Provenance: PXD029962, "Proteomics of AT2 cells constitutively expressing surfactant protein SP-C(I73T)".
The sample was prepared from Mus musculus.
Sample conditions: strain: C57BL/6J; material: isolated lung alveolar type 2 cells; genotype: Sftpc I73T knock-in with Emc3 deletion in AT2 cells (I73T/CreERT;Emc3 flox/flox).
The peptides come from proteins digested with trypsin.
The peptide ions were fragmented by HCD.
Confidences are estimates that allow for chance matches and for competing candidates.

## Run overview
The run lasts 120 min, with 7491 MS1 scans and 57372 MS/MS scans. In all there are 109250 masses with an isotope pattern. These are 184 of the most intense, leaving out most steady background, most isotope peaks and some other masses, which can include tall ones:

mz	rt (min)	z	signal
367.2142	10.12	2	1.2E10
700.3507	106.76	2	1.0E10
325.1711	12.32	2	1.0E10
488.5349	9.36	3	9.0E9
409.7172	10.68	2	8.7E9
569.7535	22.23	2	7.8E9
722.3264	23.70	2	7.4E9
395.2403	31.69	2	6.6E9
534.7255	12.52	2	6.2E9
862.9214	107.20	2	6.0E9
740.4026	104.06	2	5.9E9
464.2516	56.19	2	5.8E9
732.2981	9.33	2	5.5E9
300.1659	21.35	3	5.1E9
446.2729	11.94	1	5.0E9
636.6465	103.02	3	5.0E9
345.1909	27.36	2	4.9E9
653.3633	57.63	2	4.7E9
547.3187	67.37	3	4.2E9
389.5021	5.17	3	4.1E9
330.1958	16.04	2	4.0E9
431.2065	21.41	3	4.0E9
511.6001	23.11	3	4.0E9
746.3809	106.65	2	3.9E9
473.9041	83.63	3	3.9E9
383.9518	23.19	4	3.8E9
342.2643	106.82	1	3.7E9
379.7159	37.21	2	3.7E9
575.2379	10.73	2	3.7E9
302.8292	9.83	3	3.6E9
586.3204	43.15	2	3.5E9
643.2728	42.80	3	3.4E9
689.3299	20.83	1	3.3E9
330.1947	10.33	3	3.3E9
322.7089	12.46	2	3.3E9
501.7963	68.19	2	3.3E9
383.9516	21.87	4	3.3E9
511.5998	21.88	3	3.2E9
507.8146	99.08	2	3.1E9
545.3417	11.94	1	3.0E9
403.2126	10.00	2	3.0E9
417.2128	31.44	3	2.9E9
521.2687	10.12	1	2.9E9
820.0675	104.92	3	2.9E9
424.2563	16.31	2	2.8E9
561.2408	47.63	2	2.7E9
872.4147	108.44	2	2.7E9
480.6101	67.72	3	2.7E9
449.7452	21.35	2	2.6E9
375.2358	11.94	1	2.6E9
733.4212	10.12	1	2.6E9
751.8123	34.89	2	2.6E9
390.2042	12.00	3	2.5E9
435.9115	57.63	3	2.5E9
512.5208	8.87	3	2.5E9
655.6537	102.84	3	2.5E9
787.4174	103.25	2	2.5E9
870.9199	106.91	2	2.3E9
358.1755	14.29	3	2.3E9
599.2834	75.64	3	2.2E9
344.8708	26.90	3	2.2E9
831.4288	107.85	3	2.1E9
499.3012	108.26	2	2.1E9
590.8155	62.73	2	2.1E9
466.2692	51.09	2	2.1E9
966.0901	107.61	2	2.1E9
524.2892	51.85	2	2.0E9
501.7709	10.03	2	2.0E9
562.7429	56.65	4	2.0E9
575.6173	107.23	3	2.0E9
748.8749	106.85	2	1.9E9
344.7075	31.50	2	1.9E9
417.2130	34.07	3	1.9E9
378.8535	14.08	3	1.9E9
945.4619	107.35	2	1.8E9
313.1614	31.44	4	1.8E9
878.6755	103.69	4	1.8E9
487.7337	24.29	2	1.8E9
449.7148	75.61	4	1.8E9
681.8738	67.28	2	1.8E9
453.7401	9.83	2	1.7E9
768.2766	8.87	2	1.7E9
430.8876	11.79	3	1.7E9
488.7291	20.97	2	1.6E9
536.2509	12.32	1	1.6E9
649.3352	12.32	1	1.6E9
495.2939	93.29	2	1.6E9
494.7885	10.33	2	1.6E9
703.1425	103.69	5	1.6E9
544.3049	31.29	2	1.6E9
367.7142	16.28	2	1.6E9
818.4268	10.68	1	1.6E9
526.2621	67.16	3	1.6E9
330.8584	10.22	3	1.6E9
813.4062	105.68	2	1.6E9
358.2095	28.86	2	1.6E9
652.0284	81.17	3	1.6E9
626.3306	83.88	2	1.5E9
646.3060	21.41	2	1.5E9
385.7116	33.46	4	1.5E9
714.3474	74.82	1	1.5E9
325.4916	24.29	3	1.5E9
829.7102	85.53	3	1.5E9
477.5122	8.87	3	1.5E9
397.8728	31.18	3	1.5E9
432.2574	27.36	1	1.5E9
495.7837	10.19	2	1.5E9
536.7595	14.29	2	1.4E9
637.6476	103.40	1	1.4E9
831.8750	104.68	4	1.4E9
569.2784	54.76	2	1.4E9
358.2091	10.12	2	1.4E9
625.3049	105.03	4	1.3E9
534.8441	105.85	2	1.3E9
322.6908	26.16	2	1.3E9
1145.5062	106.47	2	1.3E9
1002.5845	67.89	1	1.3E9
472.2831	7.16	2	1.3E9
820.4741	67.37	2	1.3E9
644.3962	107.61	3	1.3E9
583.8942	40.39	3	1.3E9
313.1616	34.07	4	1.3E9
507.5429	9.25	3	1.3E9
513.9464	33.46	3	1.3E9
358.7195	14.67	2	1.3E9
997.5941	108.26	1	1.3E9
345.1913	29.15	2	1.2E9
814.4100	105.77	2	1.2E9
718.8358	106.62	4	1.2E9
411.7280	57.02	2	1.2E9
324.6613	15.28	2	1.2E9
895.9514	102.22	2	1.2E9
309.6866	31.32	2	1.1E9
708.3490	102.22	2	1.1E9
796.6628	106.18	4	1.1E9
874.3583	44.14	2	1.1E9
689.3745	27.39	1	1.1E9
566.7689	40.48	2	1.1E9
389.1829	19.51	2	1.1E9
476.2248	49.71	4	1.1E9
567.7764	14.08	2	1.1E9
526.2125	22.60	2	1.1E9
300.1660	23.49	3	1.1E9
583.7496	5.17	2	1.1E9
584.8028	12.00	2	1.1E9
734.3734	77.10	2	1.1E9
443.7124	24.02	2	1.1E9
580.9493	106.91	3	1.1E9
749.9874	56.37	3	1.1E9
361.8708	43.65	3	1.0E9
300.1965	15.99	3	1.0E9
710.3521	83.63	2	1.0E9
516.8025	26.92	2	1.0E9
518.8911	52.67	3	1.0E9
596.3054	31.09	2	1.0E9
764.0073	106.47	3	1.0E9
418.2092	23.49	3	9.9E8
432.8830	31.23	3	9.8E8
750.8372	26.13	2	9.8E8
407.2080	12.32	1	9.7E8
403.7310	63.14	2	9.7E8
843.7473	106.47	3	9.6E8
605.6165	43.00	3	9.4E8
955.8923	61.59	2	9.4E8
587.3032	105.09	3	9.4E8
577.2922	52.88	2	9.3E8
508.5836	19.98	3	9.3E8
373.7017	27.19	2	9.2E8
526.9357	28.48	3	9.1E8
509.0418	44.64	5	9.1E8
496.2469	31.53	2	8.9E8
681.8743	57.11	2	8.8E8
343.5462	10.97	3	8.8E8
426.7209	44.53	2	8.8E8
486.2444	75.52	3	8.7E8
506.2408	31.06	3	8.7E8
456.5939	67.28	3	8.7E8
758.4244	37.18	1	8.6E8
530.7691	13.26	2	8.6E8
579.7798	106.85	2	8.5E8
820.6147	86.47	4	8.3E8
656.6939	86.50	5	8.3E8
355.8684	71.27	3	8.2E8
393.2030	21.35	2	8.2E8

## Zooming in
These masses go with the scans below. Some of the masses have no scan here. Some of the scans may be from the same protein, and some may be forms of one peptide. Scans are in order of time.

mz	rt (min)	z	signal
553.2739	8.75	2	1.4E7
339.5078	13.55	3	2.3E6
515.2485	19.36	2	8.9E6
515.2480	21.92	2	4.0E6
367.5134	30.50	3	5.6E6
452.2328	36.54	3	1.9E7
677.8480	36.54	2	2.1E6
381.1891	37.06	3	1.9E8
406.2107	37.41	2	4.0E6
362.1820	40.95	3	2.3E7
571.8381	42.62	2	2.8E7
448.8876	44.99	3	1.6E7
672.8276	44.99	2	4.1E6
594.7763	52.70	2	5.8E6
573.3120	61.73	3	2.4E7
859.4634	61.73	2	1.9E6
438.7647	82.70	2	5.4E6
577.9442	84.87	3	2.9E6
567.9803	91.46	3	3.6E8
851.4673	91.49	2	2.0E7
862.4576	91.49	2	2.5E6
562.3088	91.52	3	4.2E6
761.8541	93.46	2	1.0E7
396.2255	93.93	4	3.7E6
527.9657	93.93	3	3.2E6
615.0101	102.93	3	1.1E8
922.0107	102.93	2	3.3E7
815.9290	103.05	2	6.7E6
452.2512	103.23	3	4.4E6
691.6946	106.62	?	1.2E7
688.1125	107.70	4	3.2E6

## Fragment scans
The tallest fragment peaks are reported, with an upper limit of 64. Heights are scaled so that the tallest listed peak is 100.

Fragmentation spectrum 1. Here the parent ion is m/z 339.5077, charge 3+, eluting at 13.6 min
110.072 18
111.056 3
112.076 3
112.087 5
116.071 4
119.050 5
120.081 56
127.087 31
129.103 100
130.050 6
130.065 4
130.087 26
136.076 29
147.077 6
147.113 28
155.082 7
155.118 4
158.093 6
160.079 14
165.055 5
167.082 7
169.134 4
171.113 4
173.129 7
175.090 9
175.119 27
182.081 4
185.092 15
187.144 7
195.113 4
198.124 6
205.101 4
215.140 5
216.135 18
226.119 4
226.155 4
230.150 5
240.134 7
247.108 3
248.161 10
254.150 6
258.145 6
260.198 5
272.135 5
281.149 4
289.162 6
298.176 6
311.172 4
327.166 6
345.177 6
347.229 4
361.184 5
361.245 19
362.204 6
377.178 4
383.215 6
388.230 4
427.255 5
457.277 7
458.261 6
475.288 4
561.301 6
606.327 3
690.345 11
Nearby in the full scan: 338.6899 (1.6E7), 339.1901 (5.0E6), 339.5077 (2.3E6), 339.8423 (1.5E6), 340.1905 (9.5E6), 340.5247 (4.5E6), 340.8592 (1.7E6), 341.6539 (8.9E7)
Peaks accounted for: y1 +R = 175.119, y3 +AD = 361.184, y5 +LS = 561.301, b2 +GP = 155.082, y1-NH3 = 158.093, y2-H2O = 272.135, a2 = 127.087, R-NH3 immonium = 112.087
Top hit: GPDVSLSADR
Confidence: 40%
Alternative assignments: anything else (60%)

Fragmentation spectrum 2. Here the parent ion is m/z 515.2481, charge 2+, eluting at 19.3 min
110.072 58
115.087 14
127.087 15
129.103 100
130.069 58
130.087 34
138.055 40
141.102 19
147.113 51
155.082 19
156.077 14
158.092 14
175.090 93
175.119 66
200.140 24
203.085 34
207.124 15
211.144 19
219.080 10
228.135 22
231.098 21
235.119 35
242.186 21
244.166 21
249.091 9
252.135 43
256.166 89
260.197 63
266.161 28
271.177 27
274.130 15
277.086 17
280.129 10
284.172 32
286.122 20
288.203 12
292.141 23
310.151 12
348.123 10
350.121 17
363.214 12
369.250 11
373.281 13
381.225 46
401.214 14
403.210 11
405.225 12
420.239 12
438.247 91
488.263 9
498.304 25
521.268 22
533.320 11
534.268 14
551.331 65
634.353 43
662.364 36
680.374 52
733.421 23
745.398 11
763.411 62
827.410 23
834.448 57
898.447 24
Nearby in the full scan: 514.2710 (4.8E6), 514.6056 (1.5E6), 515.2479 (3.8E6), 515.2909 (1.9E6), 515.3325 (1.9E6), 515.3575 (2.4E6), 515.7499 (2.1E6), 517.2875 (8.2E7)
Peaks accounted for: y1 +K = 147.113, y2 +H = 284.172, y3 +P = 381.225, y4 +G = 438.247, y5 +L = 551.331, y6 +E = 680.374, y7 +M[+15.9949] = 827.410, y8 +A = 898.447, b2 +MA = 203.085, b3 +M[+15.9949] = 350.121, y1-H2O = 129.103, y1-NH3 = 130.087, y2-H2O = 266.161, y3-H2O = 363.214, y4-H2O = 420.239, y6-H2O = 662.364, y7-CH4SO = 763.411, y8-CH4SO = 834.448, b3-CH4SO = 286.122, a2 = 175.090, GPH internal = 292.141, AM[+15.9949]E internal = 348.123, LGPH internal = 405.225, H immonium = 110.072
Top hit: MAM[+15.9949]ELGPHK
Confidence: 98%

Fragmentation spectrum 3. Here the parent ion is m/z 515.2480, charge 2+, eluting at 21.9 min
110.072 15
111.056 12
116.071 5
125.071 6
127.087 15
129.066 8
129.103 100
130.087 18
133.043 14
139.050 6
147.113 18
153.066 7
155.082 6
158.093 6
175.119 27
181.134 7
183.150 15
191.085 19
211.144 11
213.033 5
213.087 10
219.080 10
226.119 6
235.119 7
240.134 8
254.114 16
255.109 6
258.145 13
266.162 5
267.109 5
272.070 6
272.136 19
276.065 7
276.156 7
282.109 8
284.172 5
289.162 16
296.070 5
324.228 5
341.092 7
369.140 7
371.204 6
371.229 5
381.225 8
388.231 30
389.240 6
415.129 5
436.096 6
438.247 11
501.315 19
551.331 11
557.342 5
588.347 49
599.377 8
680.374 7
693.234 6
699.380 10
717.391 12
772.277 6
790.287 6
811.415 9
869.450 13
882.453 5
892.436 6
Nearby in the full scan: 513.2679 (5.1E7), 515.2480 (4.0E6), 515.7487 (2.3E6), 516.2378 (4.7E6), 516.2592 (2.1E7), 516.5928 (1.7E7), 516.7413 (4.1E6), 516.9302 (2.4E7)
The same precursor as scan 2, but 3 min later. A modification may sit on another residue here, which would move the fragments between the two sites. Shared peaks include scan 2's y1, y2, y3, y4, y5 and y6.
Peaks accounted for: y1 +K = 147.113, y2 +H = 284.172, y3 +P = 381.225, y4 +G = 438.247, y5 +L = 551.331, y6 +E = 680.374, y7 +M = 811.415, y8 +A = 882.453, b2 +M[+15.9949]A = 219.080, y1-H2O = 129.103, y1-NH3 = 130.087, y2-H2O = 266.162, b2-CH4SO = 155.082, a2 = 191.085, H immonium = 110.072
Top hit: M[+15.9949]AMELGPHK
Confidence: 99%

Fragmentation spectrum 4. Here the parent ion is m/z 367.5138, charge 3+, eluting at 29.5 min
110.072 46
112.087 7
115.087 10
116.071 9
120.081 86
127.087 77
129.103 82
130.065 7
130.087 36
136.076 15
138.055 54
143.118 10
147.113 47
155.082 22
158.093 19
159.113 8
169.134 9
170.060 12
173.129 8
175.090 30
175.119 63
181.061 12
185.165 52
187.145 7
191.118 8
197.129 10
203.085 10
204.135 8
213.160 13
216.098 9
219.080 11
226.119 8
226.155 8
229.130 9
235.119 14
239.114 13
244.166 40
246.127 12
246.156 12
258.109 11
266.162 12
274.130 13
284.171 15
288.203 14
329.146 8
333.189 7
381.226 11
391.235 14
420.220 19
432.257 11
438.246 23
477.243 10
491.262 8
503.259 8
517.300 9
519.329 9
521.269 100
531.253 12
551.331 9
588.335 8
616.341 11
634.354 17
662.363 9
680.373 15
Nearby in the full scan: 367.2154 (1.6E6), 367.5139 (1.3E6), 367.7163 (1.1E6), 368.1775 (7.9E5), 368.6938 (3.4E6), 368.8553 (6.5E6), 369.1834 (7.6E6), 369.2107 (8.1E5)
Against scan 2, this peptide measures about 71.04 Da heavier. Recurring here: scan 2's y1, y2, y3, y4, y5 and y6.
Peaks accounted for: y1 +K = 147.113, y2 +H = 284.171, y3 +P = 381.226, y3^2+ = 191.118, y4 +G = 438.246, y5 +L = 551.331, y6 +E = 680.373, b2 +AM = 203.085, y1-H2O = 129.103, y1-NH3 = 130.087, y2-H2O = 266.162, y6-H2O = 662.363, a2 = 175.090, a3 = 246.127, H immonium = 110.072
Top hit: AMAM[+15.9949]ELGPHK
Confidence: 75%
Alternative assignments: AM[+15.9949]AMELGPHK (25%)
Positional isomers that this scan does not fully resolve.

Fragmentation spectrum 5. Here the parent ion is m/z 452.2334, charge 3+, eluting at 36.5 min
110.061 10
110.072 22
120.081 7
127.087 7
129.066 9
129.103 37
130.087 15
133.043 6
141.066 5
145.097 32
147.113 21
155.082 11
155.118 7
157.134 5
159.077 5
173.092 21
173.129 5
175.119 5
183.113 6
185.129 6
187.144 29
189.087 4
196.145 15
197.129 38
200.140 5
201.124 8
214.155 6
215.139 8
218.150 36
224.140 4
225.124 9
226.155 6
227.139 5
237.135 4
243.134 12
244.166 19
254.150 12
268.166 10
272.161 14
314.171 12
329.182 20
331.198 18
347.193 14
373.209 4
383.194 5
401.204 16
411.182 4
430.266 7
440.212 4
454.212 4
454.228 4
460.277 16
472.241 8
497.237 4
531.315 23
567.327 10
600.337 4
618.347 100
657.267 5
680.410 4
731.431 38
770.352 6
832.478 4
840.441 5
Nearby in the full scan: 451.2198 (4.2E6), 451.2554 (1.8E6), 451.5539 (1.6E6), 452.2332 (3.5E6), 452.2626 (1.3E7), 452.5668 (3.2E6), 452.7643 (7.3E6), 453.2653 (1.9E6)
Peaks accounted for: y1 +K = 147.113, y2 +P = 244.166, y3 +S = 331.198, y4 +V = 430.266, y5 +H = 567.327, y6 +L = 680.410, y7 +C[+57.0215] = 840.441, y1-H2O = 129.103, y1-NH3 = 130.087, y2-H2O = 226.155, y2-NH3 = 227.139, y3-NH3 = 314.171, b2-H2O = 224.140, b2-NH3 = 225.124, b5-H2O = 497.237, b6-H2O = 657.267, b7-H2O = 770.352, b8-H2O^2+ = 454.212, a2 = 214.155, C[+57.0215]LH internal = 411.182, H immonium = 110.072, C(cam) immonium = 133.043
Top hit: QLGSEC[+57.0215]LHVSPK
Confidence: 99%

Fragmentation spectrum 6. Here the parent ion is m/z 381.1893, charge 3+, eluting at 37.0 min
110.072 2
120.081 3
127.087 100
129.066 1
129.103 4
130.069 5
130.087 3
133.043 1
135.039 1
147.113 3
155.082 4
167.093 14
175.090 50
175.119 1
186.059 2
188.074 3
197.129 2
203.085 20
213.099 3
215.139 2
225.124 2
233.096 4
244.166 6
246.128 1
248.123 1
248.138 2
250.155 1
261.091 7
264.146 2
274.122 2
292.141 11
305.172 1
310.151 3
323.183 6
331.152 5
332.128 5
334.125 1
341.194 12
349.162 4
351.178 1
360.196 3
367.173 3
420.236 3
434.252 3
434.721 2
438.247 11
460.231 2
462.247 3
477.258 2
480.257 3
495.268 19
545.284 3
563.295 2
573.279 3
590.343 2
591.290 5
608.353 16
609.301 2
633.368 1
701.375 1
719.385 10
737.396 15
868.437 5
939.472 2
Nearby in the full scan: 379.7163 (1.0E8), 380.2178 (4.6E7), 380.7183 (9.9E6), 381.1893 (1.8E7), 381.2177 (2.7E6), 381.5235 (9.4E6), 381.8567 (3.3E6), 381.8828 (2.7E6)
Peaks accounted for: y1 +K = 147.113, y2 +H[+57.0215] = 341.194, y3 +P = 438.247, y4 +G = 495.268, y4^2+ = 248.138, y5 +L = 608.353, y6 +E = 737.396, y7 +M = 868.437, y7^2+ = 434.721, y8 +A = 939.472, b2 +AM = 203.085, b3 +A = 274.122, y1-H2O = 129.103, y1-NH3 = 130.087, y2-H2O = 323.183, y3-H2O = 420.236, y4-H2O = 477.258, y6-H2O = 719.385, y6-H2O^2+ = 360.196, a2 = 175.090, a3 = 246.128, GP-CO internal = 127.087, GP internal = 155.082, ME-CO internal = 233.096, ME internal = 261.091, PH[+57.0215]-CO internal = 264.146, PH[+57.0215] internal = 292.141, AME internal = 332.128, MAM internal = 334.125, GPH[+57.0215] internal = 349.162, LGPH[+57.0215] internal = 462.247, H immonium = 110.072
Top hit: AMAMELGPH[+57.0215]K
Confidence: 90%

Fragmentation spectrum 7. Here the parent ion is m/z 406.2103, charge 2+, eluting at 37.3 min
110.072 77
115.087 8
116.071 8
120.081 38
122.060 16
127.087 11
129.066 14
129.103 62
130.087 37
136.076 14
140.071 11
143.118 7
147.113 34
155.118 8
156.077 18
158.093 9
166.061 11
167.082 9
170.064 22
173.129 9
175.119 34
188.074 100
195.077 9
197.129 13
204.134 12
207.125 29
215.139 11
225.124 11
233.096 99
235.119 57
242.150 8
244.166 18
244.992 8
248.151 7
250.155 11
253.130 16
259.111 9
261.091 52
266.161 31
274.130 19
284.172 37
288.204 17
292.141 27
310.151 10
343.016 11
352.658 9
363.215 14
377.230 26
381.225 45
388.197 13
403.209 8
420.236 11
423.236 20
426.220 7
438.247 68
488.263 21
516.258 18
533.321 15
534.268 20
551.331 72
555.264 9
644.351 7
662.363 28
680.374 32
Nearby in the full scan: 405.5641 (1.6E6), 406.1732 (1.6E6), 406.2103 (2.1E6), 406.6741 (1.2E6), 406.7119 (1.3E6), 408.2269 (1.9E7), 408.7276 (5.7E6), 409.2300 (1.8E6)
Compared with scan 3, this peptide measures about 218.08 Da lighter. Shared peaks include scan 3's y1, y2, y3, y4, y5 and y6.
Peaks accounted for: y1 +K = 147.113, y2 +H = 284.172, y3 +P = 381.225, y4 +G = 438.247, y5 +L = 551.331, y6 +E = 680.374, b2 +ME = 261.091, y1-H2O = 129.103, y1-NH3 = 130.087, y2-H2O = 266.161, y3-H2O = 363.215, y4-H2O = 420.236, y6-H2O = 662.363, a2 = 233.096, GPH internal = 292.141, H immonium = 110.072
Top hit: MELGPHK
Confidence: 99%

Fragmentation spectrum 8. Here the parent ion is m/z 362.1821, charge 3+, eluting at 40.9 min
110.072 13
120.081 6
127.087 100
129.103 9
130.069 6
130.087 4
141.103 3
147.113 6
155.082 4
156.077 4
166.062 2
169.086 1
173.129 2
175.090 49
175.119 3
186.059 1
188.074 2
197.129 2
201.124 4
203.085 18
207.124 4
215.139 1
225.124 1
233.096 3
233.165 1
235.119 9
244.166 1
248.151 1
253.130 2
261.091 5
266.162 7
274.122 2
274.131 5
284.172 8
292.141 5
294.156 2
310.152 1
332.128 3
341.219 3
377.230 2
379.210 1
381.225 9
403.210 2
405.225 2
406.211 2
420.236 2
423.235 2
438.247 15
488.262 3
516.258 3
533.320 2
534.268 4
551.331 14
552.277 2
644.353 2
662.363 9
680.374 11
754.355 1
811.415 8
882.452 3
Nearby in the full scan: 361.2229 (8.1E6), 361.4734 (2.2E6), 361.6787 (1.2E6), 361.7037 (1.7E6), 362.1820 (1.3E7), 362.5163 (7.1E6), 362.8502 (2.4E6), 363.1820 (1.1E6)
Relative to scan 6, this peptide measures about 57.02 Da lighter. Shared peaks include scan 6's b2, b3 and y1. Moved by the same mass: that scan's y2 to 284.172, y3 to 381.225, y4 to 438.247, y5 to 551.331, y6 to 680.374.
Peaks accounted for: y1 +K = 147.113, y2 +H = 284.172, y3 +P = 381.225, y4 +G = 438.247, y5 +L = 551.331, y6 +E = 680.374, y7 +M = 811.415, y7^2+ = 406.211, y8 +A = 882.452, b2 +AM = 203.085, b3 +A = 274.122, y1-H2O = 129.103, y1-NH3 = 130.087, y2-H2O = 266.162, y4-H2O = 420.236, y6-H2O = 662.363, a2 = 175.090, GP-CO internal = 127.087, GP internal = 155.082, PH-CO internal = 207.124, ME-CO internal = 233.096, PH internal = 235.119, ME internal = 261.091, GPH internal = 292.141, AME internal = 332.128, LGPH internal = 405.225, H immonium = 110.072
Top hit: AMAMELGPHK
Confidence: 99%

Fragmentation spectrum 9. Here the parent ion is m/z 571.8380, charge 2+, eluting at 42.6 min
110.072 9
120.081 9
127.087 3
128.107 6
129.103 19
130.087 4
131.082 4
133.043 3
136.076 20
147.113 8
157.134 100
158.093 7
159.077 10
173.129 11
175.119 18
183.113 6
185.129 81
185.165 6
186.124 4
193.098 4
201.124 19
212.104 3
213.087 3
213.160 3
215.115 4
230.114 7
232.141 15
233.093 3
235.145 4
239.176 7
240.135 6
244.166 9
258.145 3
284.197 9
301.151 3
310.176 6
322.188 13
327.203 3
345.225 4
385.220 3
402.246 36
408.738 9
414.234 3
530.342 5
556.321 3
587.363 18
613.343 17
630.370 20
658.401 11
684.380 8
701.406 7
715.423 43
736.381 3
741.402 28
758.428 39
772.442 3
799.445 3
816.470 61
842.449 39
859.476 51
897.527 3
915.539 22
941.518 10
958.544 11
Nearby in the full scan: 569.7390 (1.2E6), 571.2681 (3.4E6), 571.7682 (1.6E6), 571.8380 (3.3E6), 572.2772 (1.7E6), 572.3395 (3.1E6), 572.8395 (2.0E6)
Peaks accounted for: y1 +R = 175.119, y2 +G = 232.141, y3 +I = 345.225, y4 +G = 402.246, y6 +GK[+43.0058] = 630.370, y7 +A = 701.406, y8 +G = 758.428, y9 +T = 859.476, y10 +V = 958.544, b2 +AL = 185.129, b3 +V = 284.197, y1-NH3 = 158.093, y2-NH3 = 215.115, y4-NH3 = 385.220, y5-NH3 = 556.321, y6-NH3 = 613.343, y7-NH3 = 684.380, y8-NH3 = 741.402, y9-NH3 = 842.449, y10-NH3 = 941.518, a2 = 157.134, TG-CO internal = 131.082, TG internal = 159.077, VT-CO internal = 173.129, VT-H2O internal = 183.113, LV-CO internal = 185.165, VT internal = 201.124, TGA-H2O internal = 212.104, LV internal = 213.160, TGA internal = 230.114, VTG-H2O internal = 240.135, VTG internal = 258.145
Top hit: ALVTGAGK[+43.0058]GIGR
Confidence: 70%
Alternative assignments: anything else (30%)

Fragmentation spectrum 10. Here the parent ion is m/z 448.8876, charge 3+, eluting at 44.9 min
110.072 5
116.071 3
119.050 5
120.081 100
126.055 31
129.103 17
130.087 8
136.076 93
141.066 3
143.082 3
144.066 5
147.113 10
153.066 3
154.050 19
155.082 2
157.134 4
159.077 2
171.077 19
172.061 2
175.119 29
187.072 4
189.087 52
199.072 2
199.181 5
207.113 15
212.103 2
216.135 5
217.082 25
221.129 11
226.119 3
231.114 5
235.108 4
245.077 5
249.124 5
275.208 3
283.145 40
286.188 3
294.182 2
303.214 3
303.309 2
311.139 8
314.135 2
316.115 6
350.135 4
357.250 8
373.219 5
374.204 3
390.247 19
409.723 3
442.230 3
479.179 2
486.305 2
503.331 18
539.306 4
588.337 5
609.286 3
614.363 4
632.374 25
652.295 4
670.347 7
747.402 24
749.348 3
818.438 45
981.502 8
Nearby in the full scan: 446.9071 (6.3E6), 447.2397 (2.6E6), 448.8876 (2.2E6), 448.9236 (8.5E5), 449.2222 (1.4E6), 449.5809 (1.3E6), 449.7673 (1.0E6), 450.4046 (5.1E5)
Peaks accounted for: y1 +R = 175.119, y2 +K = 303.214, y3 +S = 390.247, y4 +I = 503.331, y5 +E = 632.374, y6 +D = 747.402, y6^2+ = 374.204, y7 +A = 818.438, y7^2+ = 409.723, y8 +Y = 981.502, b2 +SE = 217.082, y2-NH3 = 286.188, y3-NH3 = 373.219, y4-NH3 = 486.305, y5-H2O = 614.363, b2-H2O = 199.072, a2 = 189.087, AD-CO internal = 159.077, AD internal = 187.072, YA-CO internal = 207.113, SK internal = 216.135, YA internal = 235.108, DE internal = 245.077, FY-CO internal = 283.145, FY internal = 311.139, ADE internal = 316.115, YAD internal = 350.135, YADE internal = 479.179, F immonium = 120.081, Y immonium = 136.076
Top hit: SEFYADEISKR
Confidence: 99%

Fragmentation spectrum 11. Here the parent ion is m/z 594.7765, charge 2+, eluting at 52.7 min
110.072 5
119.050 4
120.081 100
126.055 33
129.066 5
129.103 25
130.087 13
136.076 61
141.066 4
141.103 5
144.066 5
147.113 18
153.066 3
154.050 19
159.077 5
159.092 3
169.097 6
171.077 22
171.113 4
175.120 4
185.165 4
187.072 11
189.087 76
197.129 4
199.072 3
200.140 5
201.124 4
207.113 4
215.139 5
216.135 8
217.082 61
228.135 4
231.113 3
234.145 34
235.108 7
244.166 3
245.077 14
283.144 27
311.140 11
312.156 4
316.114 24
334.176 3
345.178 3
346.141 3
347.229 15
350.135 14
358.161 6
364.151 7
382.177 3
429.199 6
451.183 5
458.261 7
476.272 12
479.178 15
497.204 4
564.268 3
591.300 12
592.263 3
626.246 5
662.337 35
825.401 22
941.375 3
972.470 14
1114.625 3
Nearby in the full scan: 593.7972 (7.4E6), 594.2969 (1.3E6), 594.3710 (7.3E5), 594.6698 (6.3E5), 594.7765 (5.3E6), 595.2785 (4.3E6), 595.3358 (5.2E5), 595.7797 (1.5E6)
Against scan 10, this peptide measures about 156.10 Da lighter. The peaks in common include that scan's b2. Shifted by that mass: scan 10's y2 to 147.113 (y1 here), y3 to 234.145 (y2 here), y4 to 347.229 (y3 here), y5 to 476.272 (y4 here), y6 to 591.300 (y5 here).
Peaks accounted for: y1 +K = 147.113, y2 +S = 234.145, y3 +I = 347.229, y4 +E = 476.272, y5 +D = 591.300, y6 +A = 662.337, y7 +Y = 825.401, y8 +F = 972.470, b2 +SE = 217.082, b3 +F = 364.151, y1-H2O = 129.103, y1-NH3 = 130.087, y2-H2O = 216.135, y4-H2O = 458.261, b2-H2O = 199.072, b3-H2O = 346.141, a2 = 189.087, AD-CO internal = 159.077, AD internal = 187.072, IS internal = 201.124, YA-CO internal = 207.113, YA internal = 235.108, DE internal = 245.077, FY-CO internal = 283.144, FY internal = 311.140, ADE internal = 316.114, YAD internal = 350.135, DEI internal = 358.161, FYA internal = 382.177, ADEI internal = 429.199, YADE internal = 479.178, FYAD internal = 497.204, F immonium = 120.081, Y immonium = 136.076
Top hit: SEFYADEISK
Confidence: 99%

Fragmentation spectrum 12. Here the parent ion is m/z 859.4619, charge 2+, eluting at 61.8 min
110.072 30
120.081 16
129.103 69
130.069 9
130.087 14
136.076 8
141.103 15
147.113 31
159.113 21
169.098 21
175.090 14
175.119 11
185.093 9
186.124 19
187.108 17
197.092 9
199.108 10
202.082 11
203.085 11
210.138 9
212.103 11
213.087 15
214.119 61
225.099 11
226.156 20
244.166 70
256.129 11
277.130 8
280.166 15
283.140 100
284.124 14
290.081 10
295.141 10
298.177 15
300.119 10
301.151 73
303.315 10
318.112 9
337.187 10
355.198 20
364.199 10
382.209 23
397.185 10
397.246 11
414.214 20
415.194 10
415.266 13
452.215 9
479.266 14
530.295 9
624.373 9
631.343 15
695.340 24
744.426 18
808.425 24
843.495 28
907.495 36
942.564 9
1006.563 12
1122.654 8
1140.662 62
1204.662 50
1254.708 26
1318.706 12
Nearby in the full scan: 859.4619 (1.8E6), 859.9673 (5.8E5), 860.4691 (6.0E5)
Peaks accounted for: y1 +K = 147.113, y4 +M[+15.9949]GK = 479.266, y6 +TD = 695.340, y7 +L = 808.425, y8 +V = 907.495, y9 +V = 1006.563, y11 +PT = 1204.662, y12 +N = 1318.706, b2 +VN = 214.119, b3 +S = 301.151, y1-H2O = 129.103, y1-NH3 = 130.087, y4-CH4SO = 415.266, y5-CH4SO = 530.295, y6-CH4SO = 631.343, y7-CH4SO = 744.426, y8-CH4SO = 843.495, y9-CH4SO = 942.564, y11-CH4SO = 1140.662, y12-CH4SO = 1254.708, b2-NH3 = 197.092, b3-H2O = 283.140, b3-NH3 = 284.124, b4-H2O = 382.209, a2 = 186.124, PTV-H2O internal = 280.166, PTV internal = 298.177, PTVV internal = 397.246, NSVN internal = 415.194
Top hit: VNSVNPTVVLTDM[+15.9949]GKK
Confidence: 99%

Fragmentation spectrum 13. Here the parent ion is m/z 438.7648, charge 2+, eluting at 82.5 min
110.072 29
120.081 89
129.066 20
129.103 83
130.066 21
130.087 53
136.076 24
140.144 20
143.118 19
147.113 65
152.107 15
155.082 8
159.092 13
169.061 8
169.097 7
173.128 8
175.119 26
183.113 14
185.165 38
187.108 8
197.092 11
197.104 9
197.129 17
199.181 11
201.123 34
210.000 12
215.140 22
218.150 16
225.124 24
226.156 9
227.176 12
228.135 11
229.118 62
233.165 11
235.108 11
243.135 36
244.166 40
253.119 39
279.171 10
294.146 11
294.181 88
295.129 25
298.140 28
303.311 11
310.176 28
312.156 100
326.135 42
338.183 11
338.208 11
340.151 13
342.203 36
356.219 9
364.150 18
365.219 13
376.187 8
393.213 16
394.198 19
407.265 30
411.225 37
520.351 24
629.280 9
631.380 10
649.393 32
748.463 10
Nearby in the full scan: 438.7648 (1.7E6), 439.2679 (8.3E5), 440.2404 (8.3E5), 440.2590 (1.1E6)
Peaks accounted for: y1 +K = 147.113, y2 +F = 294.181, y3 +I = 407.265, y4 +I = 520.351, y5 +E = 649.393, y6 +V = 748.463, b2 +GA = 129.066, b3 +V = 228.135, y1-H2O = 129.103, y1-NH3 = 130.087, y5-H2O = 631.380, EII-H2O internal = 338.208, VEI internal = 342.203, EII internal = 356.219, F immonium = 120.081
Top hit: GAVEIIFK
Confidence: 95%

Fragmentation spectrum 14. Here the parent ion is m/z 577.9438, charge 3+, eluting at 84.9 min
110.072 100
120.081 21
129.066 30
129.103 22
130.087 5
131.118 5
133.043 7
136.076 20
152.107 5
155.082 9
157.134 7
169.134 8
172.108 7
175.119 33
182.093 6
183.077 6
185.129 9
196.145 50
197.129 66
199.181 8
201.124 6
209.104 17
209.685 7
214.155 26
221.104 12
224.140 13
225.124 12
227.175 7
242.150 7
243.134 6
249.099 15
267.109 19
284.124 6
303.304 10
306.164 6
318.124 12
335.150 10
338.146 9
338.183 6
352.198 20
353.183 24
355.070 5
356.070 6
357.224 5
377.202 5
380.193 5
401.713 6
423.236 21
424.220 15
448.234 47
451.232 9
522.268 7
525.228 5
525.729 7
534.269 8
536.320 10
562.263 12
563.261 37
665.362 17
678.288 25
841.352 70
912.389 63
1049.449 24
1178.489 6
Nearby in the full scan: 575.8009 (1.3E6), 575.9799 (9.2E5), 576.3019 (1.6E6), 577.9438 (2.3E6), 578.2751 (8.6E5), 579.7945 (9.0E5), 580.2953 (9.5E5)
Peaks accounted for: y1 +R = 175.119, y2 +C[+57.0215] = 335.150, y3 +L = 448.234, y4 +D = 563.261, y5 +D = 678.288, y6 +Y = 841.352, y7 +A = 912.389, y8 +H = 1049.449, y8^2+ = 525.228, y9 +E = 1178.489, b2 +QI = 242.150, y2-NH3 = 318.124, b2-H2O = 224.140, b2-NH3 = 225.124, b3-H2O = 352.198, b3-NH3 = 353.183, b4-H2O = 423.236, b4-NH3 = 424.220, b5-H2O = 536.320, b6-H2O = 665.362, b7-H2O^2+ = 401.713, a2 = 214.155, AL-CO internal = 157.134, AL internal = 185.129, HA internal = 209.104, LE internal = 243.134, EH-H2O internal = 249.099, EH internal = 267.109, EHA internal = 338.146, LEH internal = 380.193, ALEH internal = 451.232, H immonium = 110.072, C(cam) immonium = 133.043, Y immonium = 136.076, y8^2+ M+1 = 525.729
Top hit: QIQALEHAYDDLC[+57.0215]R
Confidence: 99%

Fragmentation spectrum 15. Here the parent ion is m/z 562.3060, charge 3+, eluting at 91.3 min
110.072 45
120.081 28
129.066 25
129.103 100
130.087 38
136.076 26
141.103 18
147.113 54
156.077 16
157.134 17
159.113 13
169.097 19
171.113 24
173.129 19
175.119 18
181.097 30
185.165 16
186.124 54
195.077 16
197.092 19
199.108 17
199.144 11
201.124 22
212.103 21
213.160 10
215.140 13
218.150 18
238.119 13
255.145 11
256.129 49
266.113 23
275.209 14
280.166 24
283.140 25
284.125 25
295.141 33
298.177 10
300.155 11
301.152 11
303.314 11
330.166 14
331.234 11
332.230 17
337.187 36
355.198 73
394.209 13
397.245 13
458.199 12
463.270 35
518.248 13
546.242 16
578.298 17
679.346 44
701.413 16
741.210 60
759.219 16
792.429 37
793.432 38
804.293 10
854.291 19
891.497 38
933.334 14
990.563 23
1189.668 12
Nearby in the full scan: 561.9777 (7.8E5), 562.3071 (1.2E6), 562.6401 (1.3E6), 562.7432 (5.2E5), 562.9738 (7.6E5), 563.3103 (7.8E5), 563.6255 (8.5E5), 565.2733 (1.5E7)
Peaks accounted for: y1 +K = 147.113, y2 +K = 275.209, y3 +G = 332.230, y4 +M = 463.270, y5 +D = 578.298, y6 +T = 679.346, y7 +L = 792.429, y8 +V = 891.497, y9 +V = 990.563, b2 +VN[-17.0265] = 197.092, b3 +S = 284.125, y1-H2O = 129.103, y1-NH3 = 130.087, b3-H2O = 266.113, a2 = 169.097, a3 = 256.129, PTV-H2O internal = 280.166, SVN-H2O internal = 283.140, PTV internal = 298.177, SVN internal = 301.152, LTD internal = 330.166, PTVV internal = 397.245, y7 M+1 = 793.432
Top hit: VN[-17.0265]SVNPTVVLTDMGKK
Confidence: 35%
Alternative assignments: VNSVN[-17.0265]PTVVLTDMGKK (35%); anything else (30%)
Positional isomers that this scan does not fully resolve.

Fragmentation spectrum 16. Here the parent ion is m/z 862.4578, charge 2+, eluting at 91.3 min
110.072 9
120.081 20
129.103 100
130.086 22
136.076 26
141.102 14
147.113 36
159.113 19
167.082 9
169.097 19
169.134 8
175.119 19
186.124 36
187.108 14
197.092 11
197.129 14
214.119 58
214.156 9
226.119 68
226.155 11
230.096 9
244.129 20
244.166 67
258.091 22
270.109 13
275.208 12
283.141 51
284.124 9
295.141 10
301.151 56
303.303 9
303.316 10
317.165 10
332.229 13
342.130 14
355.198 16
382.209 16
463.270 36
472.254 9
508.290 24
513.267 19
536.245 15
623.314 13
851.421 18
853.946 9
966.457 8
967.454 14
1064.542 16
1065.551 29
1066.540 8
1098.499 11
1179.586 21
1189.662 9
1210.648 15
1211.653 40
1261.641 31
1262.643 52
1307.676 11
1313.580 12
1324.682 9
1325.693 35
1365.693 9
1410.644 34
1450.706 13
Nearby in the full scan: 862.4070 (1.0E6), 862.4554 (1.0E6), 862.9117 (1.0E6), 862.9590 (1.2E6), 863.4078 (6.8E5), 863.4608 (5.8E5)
Against scan 12, this peptide measures about 5.99 Da heavier. Shared peaks include scan 12's b2, b3 and y1. Shifted by that mass: scan 12's y11 to 1210.648, y12 to 1324.682.
Peaks accounted for: y1 +K = 147.113, y2 +K = 275.208, y3 +G = 332.229, y4 +M = 463.270, y11 = 1210.648, y12 +N = 1324.682, b2 +VN = 214.119, b3 +S = 301.151, b12 = 1261.641, y1-H2O = 129.103, y1-NH3 = 130.086, y12-NH3 = 1307.676, b2-NH3 = 197.092, b3-H2O = 283.141, b3-NH3 = 284.124, b4-H2O = 382.209, a2 = 186.124, precursor-NH3^2+ = 853.946, MGK internal = 317.165
Top hit: VNSVNPTVVLTDMGKK with a sodium ion in place of a proton (+21.982 Da); the site is not settled
Confidence: 90%

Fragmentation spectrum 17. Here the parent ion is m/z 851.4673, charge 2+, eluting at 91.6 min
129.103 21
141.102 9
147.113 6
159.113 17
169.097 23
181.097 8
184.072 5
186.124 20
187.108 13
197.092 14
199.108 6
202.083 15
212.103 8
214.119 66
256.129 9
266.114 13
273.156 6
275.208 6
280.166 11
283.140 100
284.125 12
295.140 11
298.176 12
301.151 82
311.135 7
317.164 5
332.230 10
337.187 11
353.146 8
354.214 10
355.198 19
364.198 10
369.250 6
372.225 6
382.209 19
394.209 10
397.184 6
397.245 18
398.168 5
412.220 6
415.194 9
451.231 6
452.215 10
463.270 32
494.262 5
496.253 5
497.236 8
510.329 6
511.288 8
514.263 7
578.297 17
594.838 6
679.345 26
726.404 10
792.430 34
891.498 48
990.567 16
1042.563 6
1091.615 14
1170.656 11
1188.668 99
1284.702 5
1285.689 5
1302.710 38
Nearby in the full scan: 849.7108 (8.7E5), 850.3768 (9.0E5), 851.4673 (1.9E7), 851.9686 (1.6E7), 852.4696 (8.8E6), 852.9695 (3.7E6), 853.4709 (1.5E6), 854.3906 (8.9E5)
Relative to scan 12, this peptide measures about 15.99 Da lighter. Shared peaks include scan 12's b2, b3 and y1. Shifted by that mass: that scan's y4 to 463.270, y6 to 679.345, y7 to 792.430, y8 to 891.498, y9 to 990.567.
Peaks accounted for: y1 +K = 147.113, y2 +K = 275.208, y3 +G = 332.230, y4 +M = 463.270, y5 +D = 578.297, y6 +T = 679.345, y7 +L = 792.430, y8 +V = 891.498, y9 +V = 990.567, y10 +T = 1091.615, y11 +P = 1188.668, y11^2+ = 594.838, y12 +N = 1302.710, b2 +VN = 214.119, b3 +S = 301.151, b5 +VN = 514.263, y1-H2O = 129.103, y11-H2O = 1170.656, y12-H2O = 1284.702, y12-NH3 = 1285.689, b2-NH3 = 197.092, b3-H2O = 283.140, b3-NH3 = 284.125, b4-H2O = 382.209, b5-H2O = 496.253, b5-NH3 = 497.236, a2 = 186.124, a3 = 273.156, SV-CO internal = 159.113, SV-H2O internal = 169.097, PT-H2O internal = 181.097, NS-H2O internal = 184.072, SV internal = 187.108, PT internal = 199.108, NS internal = 202.083, NP internal = 212.103, PTV-H2O internal = 280.166, PTV internal = 298.176, MGK internal = 317.164, PTVV internal = 397.245, VNPT internal = 412.220, NSVN internal = 415.194, PTVVL internal = 510.329
Top hit: VNSVNPTVVLTDMGKK
Confidence: 99%

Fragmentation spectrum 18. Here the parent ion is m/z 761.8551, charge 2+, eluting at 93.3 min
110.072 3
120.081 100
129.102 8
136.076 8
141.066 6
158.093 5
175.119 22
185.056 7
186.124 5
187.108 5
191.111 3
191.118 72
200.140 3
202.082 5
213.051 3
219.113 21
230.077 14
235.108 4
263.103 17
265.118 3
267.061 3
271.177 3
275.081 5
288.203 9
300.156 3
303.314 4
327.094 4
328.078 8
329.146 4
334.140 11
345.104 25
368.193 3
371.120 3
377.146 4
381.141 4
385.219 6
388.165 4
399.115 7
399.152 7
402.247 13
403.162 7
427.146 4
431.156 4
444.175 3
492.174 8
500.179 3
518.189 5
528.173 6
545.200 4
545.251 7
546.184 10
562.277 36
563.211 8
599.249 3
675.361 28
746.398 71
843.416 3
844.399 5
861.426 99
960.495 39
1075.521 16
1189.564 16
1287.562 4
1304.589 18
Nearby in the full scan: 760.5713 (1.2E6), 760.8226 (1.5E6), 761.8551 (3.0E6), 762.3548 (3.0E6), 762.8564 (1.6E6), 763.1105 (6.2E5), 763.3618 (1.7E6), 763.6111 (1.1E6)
Peaks accounted for: y1 +R = 175.119, y2 +L = 288.203, y3 +N = 402.247, y4 +C[+57.0215] = 562.277, y5 +L = 675.361, y6 +A = 746.398, y7 +D = 861.426, y8 +V = 960.495, y9 +D = 1075.521, y10 +N = 1189.564, y11 +D = 1304.589, b2 +AF = 219.113, b3 +D = 334.140, b5 +ND = 563.211, y1-NH3 = 158.093, y2-NH3 = 271.177, y3-NH3 = 385.219, y4-NH3 = 545.251, y7-H2O = 843.416, y7-NH3 = 844.399, y11-NH3 = 1287.562, b4-NH3 = 431.156, b5-H2O = 545.200, b5-NH3 = 546.184, a2 = 191.118, DN-CO internal = 202.082, DN internal = 230.077, FD-CO internal = 235.108, FD internal = 263.103, C[+57.0215]N internal = 275.081, DAL internal = 300.156, NDV internal = 329.146, DND internal = 345.104, FDN internal = 377.146, LC[+57.0215]N internal = 388.165, DNDV internal = 444.175, FDND internal = 492.174, F immonium = 120.081
Top hit: AFDNDVDALC[+57.0215]NLR
Confidence: 99%

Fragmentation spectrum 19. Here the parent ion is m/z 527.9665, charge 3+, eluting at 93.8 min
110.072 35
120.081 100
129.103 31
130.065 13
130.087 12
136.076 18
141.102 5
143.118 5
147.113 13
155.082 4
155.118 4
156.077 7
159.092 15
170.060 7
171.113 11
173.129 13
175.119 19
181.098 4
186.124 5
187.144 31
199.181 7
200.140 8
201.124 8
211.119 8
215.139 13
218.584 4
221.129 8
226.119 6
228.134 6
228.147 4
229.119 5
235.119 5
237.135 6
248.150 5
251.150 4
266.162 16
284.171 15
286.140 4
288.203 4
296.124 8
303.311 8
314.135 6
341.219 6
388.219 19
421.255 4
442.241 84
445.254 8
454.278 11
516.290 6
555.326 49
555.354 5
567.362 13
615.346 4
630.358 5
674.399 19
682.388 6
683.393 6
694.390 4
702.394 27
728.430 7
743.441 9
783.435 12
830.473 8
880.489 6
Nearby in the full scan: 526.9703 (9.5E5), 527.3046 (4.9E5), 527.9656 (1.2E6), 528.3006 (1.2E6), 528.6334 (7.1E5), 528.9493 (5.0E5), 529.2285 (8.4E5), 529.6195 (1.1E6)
Peaks accounted for: y1 +K = 147.113, y2 +H = 284.171, y4 +GL = 454.278, y5 +I = 567.362, y6 +D = 682.388, y7 +T = 783.435, y8 +P = 880.489, b2 +AR = 228.147, b4 +VD = 442.241, b5 +L = 555.326, b6 +F = 702.394, y1-H2O = 129.103, y1-NH3 = 130.087, y2-H2O = 266.162, b2-NH3 = 211.119, a6 = 674.399, IG-CO internal = 143.118, IG internal = 171.113, DL-CO internal = 201.124, DL internal = 229.119, LH internal = 251.150, DIG internal = 286.140, PTD-H2O internal = 296.124, PTD internal = 314.135, IGLH internal = 421.255, H immonium = 110.072, F immonium = 120.081
Top hit: ARVDLFPTDIGLHK
Confidence: 99%

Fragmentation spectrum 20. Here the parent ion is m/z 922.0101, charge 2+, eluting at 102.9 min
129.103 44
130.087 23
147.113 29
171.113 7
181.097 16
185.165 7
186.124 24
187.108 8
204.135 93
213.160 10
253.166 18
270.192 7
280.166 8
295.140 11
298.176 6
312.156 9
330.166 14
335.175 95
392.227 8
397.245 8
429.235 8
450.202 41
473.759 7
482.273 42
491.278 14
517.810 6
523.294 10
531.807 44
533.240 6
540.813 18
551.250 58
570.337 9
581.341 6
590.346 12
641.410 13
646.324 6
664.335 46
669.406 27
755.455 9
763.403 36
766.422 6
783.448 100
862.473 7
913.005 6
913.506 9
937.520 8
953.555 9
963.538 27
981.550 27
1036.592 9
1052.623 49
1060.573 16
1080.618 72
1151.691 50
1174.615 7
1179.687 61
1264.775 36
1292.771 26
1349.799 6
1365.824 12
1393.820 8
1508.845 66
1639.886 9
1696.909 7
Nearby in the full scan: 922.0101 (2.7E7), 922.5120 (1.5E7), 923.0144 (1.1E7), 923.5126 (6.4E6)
Peaks accounted for: y1 +K = 147.113, y2 +G = 204.135, y3 +M = 335.175, y4 +D = 450.202, y5 +T = 551.250, y6 +L = 664.335, y7 +V = 763.403, y8 +V = 862.473, y10 +PT = 1060.573, y11 +N = 1174.615, b2 +IR = 270.192, b5 +VNS = 570.337, b6 +V = 669.406, b7 +N = 783.448, b9 +PT = 981.550, b9^2+ = 491.278, b10 +V = 1080.618, b10^2+ = 540.813, b11 +V = 1179.687, b11^2+ = 590.346, b12 +L = 1292.771, b13 +T = 1393.820, b14 +D = 1508.845, b15 +M = 1639.886, b16 +G = 1696.909, y1-H2O = 129.103, y1-NH3 = 130.087, y2-H2O = 186.124, y2-NH3 = 187.108, y5-H2O = 533.240, y6-H2O = 646.324, b2-NH3 = 253.166, b7-NH3 = 766.422, b9-H2O = 963.538, b9-H2O^2+ = 482.273, b10-H2O^2+ = 531.807, b11-H2O^2+ = 581.341, a6 = 641.410, a7 = 755.455, a9 = 953.555, a10 = 1052.623, a11 = 1151.691, a12 = 1264.775, a13 = 1365.824, precursor-H2O^2+ = 913.005, precursor-NH3^2+ = 913.506, VL-CO internal = 185.165, VL internal = 213.160, PTV-H2O internal = 280.166, PTV internal = 298.176, LTD-H2O internal = 312.156, LTD internal = 330.166, PTVV internal = 397.245, VLTD internal = 429.235
Top hit: IRVNSVNPTVVLTDMGK
Confidence: 99%

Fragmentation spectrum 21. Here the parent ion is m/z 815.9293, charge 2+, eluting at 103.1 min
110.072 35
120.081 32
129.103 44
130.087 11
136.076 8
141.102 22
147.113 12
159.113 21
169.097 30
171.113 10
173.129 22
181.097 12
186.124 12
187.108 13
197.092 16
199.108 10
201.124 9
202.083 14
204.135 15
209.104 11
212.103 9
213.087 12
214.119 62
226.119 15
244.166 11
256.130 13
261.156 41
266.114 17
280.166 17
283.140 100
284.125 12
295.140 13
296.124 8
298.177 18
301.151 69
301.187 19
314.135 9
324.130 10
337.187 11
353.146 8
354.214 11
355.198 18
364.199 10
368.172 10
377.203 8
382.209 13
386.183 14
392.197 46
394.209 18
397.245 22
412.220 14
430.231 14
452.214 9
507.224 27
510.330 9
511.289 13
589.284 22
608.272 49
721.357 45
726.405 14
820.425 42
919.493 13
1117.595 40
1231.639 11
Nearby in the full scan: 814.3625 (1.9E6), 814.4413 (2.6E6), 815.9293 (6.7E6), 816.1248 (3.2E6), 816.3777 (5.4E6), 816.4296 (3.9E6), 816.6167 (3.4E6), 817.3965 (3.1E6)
Peaks accounted for: y1 +K[+57.0215] = 204.135, y2 +G = 261.156, y3 +M = 392.197, y4 +D = 507.224, y5 +T = 608.272, y6 +L = 721.357, y7 +V = 820.425, y8 +V = 919.493, y10 +PT = 1117.595, y11 +N = 1231.639, b2 +VN = 214.119, b3 +S = 301.151, y1-NH3 = 187.108, b2-NH3 = 197.092, b3-H2O = 283.140, b3-NH3 = 284.125, b4-H2O = 382.209, a2 = 186.124, PT-CO internal = 171.113, TV-CO internal = 173.129, PT-H2O internal = 181.097, PT internal = 199.108, TV internal = 201.124, NS internal = 202.083, NP internal = 212.103, PTV-H2O internal = 280.166, PTV internal = 298.177, PTVV internal = 397.245, VNPT internal = 412.220, PTVVL internal = 510.330
Top hit: VNSVNPTVVLTDMGK[+57.0215]
Confidence: 45%
Alternative assignments: VNSVNPTVVLTDM[+57.0215]GK (30%); anything else (25%)
Positional isomers that this scan does not fully resolve.

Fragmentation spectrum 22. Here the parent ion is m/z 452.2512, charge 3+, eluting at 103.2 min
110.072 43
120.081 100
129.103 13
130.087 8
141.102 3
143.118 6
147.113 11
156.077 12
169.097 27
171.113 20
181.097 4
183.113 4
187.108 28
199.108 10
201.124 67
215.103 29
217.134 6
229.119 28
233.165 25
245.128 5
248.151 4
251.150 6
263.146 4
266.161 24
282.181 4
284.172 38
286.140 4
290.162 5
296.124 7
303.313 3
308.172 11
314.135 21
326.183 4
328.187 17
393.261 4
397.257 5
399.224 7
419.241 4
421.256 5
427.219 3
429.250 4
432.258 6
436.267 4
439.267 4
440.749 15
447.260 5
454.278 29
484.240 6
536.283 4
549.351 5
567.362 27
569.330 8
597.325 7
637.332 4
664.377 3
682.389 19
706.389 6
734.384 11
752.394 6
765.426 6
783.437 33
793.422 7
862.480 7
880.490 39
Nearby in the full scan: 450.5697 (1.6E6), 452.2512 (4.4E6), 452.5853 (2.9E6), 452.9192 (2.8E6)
Relative to scan 19, this peptide measures about 227.15 Da lighter. Shared peaks include scan 19's y1, y2, y4, y5, y6, y7 and y8. Shifted by that mass: that scan's b5 to 328.187 (b3 here).
Peaks accounted for: y1 +K = 147.113, y2 +H = 284.172, y3 +L = 397.257, y4 +G = 454.278, y5 +I = 567.362, y6 +D = 682.389, y7 +T = 783.437, y8 +P = 880.490, y8^2+ = 440.749, b2 +VD = 215.103, b3 +L = 328.187, y1-H2O = 129.103, y1-NH3 = 130.087, y2-H2O = 266.161, y4-H2O = 436.267, y6-H2O = 664.377, y7-H2O = 765.426, y8-H2O = 862.480, a2 = 187.108, IG-CO internal = 143.118, IG internal = 171.113, PT-H2O internal = 181.097, PT internal = 199.108, DL-CO internal = 201.124, FP-CO internal = 217.134, DL internal = 229.119, FP internal = 245.128, LH internal = 251.150, DIG internal = 286.140, PTD-H2O internal = 296.124, GLH internal = 308.172, PTD internal = 314.135, DIGL internal = 399.224, IGLH internal = 421.256, PTDI internal = 427.219, PTDIG internal = 484.240, PTDIGL internal = 597.325, H immonium = 110.072, F immonium = 120.081
Top hit: VDLFPTDIGLHK
Confidence: 99%

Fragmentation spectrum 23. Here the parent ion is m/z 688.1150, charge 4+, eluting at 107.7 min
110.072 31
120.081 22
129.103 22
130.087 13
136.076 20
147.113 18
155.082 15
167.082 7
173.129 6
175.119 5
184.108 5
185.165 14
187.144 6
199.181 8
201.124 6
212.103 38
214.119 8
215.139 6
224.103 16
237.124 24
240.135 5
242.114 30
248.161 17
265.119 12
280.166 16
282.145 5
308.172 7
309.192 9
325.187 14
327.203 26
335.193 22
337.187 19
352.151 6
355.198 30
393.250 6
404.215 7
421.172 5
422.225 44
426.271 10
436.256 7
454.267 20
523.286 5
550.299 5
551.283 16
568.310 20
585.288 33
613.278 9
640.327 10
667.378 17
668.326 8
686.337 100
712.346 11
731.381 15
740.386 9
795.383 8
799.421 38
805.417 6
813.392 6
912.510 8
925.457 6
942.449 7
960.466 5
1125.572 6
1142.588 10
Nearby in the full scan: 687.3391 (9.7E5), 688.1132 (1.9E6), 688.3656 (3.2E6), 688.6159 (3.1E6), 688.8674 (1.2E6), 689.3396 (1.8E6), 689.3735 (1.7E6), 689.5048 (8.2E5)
Peaks accounted for: y1 +K = 147.113, y2 +T = 248.161, y3 +S = 335.193, y4 +S = 422.225, y5 +Y = 585.288, y6 +T = 686.337, y7 +I = 799.421, y8 +L = 912.510, b2 +PG = 155.082, b3 +S = 242.114, b4 +I = 355.198, b5 +V = 454.267, b6 +N = 568.310, b7 +V = 667.378, b12 = 1142.588, b13^2+ +H = 640.327, b15^2+ +VT = 740.386, y1-H2O = 129.103, y1-NH3 = 130.087, y4-H2O = 404.215, y6-H2O = 668.326, b3-H2O = 224.103, b4-H2O = 337.187, b5-H2O = 436.256, b6-H2O = 550.299, b6-NH3 = 551.283, b12-NH3 = 1125.572, b15-H2O^2+ = 731.381, a3 = 214.119, a4 = 327.203, a5 = 426.271, SI-CO internal = 173.129, PN-CO internal = 184.108, IT-CO internal = 187.144, SI internal = 201.124, PN internal = 212.103, IT internal = 215.139, TY-CO internal = 237.124, TY internal = 265.119, VAH internal = 308.172, PNL internal = 325.187, TYS internal = 352.151, H immonium = 110.072, F immonium = 120.081, Y immonium = 136.076
Top hit: PGSIVNVSSMVAHVTFPNLITYSSTK
Confidence: 99%

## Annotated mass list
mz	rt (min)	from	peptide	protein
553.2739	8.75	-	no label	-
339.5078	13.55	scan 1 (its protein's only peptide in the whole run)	GPDVSLSADR (only a guess)	Neurl1b, if the peptide is right (rests on one peptide)
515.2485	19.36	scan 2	MAM[+15.9949]ELGPHK	Cbr2
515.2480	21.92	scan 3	M[+15.9949]AMELGPHK	Cbr2
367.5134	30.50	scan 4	AMAM[+15.9949]ELGPHK (site uncertain)	Cbr2
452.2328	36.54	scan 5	QLGSEC[+57.0215]LHVSPK	Acot1
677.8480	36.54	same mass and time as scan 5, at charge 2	QLGSEC[+57.0215]LHVSPK	Acot1
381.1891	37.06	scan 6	AMAMELGPH[+57.0215]K	Cbr2
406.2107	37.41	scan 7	MELGPHK	Cbr2
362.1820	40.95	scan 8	AMAMELGPHK	Cbr2
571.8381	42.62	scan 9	ALVTGAGK[+43.0058]GIGR (uncertain)	Cbr2 (or a close relative), if the peptide is right
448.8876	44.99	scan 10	SEFYADEISKR	Acot1 (or a close relative)
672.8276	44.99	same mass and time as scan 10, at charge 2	SEFYADEISKR	Acot1 (or a close relative)
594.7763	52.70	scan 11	SEFYADEISK	Acot1 (or a close relative)
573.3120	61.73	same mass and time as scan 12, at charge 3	VNSVNPTVVLTDM[+15.9949]GKK	Cbr2
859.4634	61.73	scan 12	VNSVNPTVVLTDM[+15.9949]GKK	Cbr2
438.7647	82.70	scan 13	GAVEIIFK	Pccb
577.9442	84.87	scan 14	QIQALEHAYDDLC[+57.0215]R	Atg7
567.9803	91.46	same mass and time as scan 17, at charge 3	VNSVNPTVVLTDMGKK	Cbr2
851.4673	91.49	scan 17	VNSVNPTVVLTDMGKK	Cbr2
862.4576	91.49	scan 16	VNSVNPTVVLTDMGKK + a sodium ion in place of a proton (+21.982 Da) (site open)	Cbr2
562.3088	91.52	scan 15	VN[-17.0265]SVNPTVVLTDMGKK (only a guess)	Cbr2, if the peptide is right
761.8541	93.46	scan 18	AFDNDVDALC[+57.0215]NLR	Pccb
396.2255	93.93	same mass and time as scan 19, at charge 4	ARVDLFPTDIGLHK	Tgm2
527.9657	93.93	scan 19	ARVDLFPTDIGLHK	Tgm2
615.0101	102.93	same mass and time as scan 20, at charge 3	IRVNSVNPTVVLTDMGK	Cbr2
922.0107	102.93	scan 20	IRVNSVNPTVVLTDMGK	Cbr2
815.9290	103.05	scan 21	VNSVNPTVVLTDMGK[+57.0215] (only a guess)	Cbr2, if the peptide is right
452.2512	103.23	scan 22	VDLFPTDIGLHK	Tgm2
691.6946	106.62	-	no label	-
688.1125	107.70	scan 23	PGSIVNVSSMVAHVTFPNLITYSSTK	Cbr2

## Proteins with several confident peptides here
- Scans 2, 3, 4, 6, 7, 8, 12, 16, 17, 20 and 23: 6 peptides of Carbonyl reductase [NADPH] 2 (Cbr2, P08074). These scans cover residues 128-153 and 162-189 of its 244 residues. Scans 9, 15 and 21 may belong here too.
- Scans 5, 10 and 11: 3 peptides of Acyl-coenzyme A thioesterase 1 (Acot1, O55137). These scans cover residues 329-339 and 407-418 of its 419 residues. 2 of the peptides could also come from a close relative.
- Scans 13 and 18: 2 peptides of Propionyl-CoA carboxylase beta chain, mitochondrial (Pccb, Q99MN9). These scans cover residues 262-274 and 469-476 of its 541 residues.
- Scans 19 and 22: 2 peptides of Protein-glutamine gamma-glutamyltransferase 2 (Tgm2, P21981). These scans cover residues 649-662 of its 686 residues.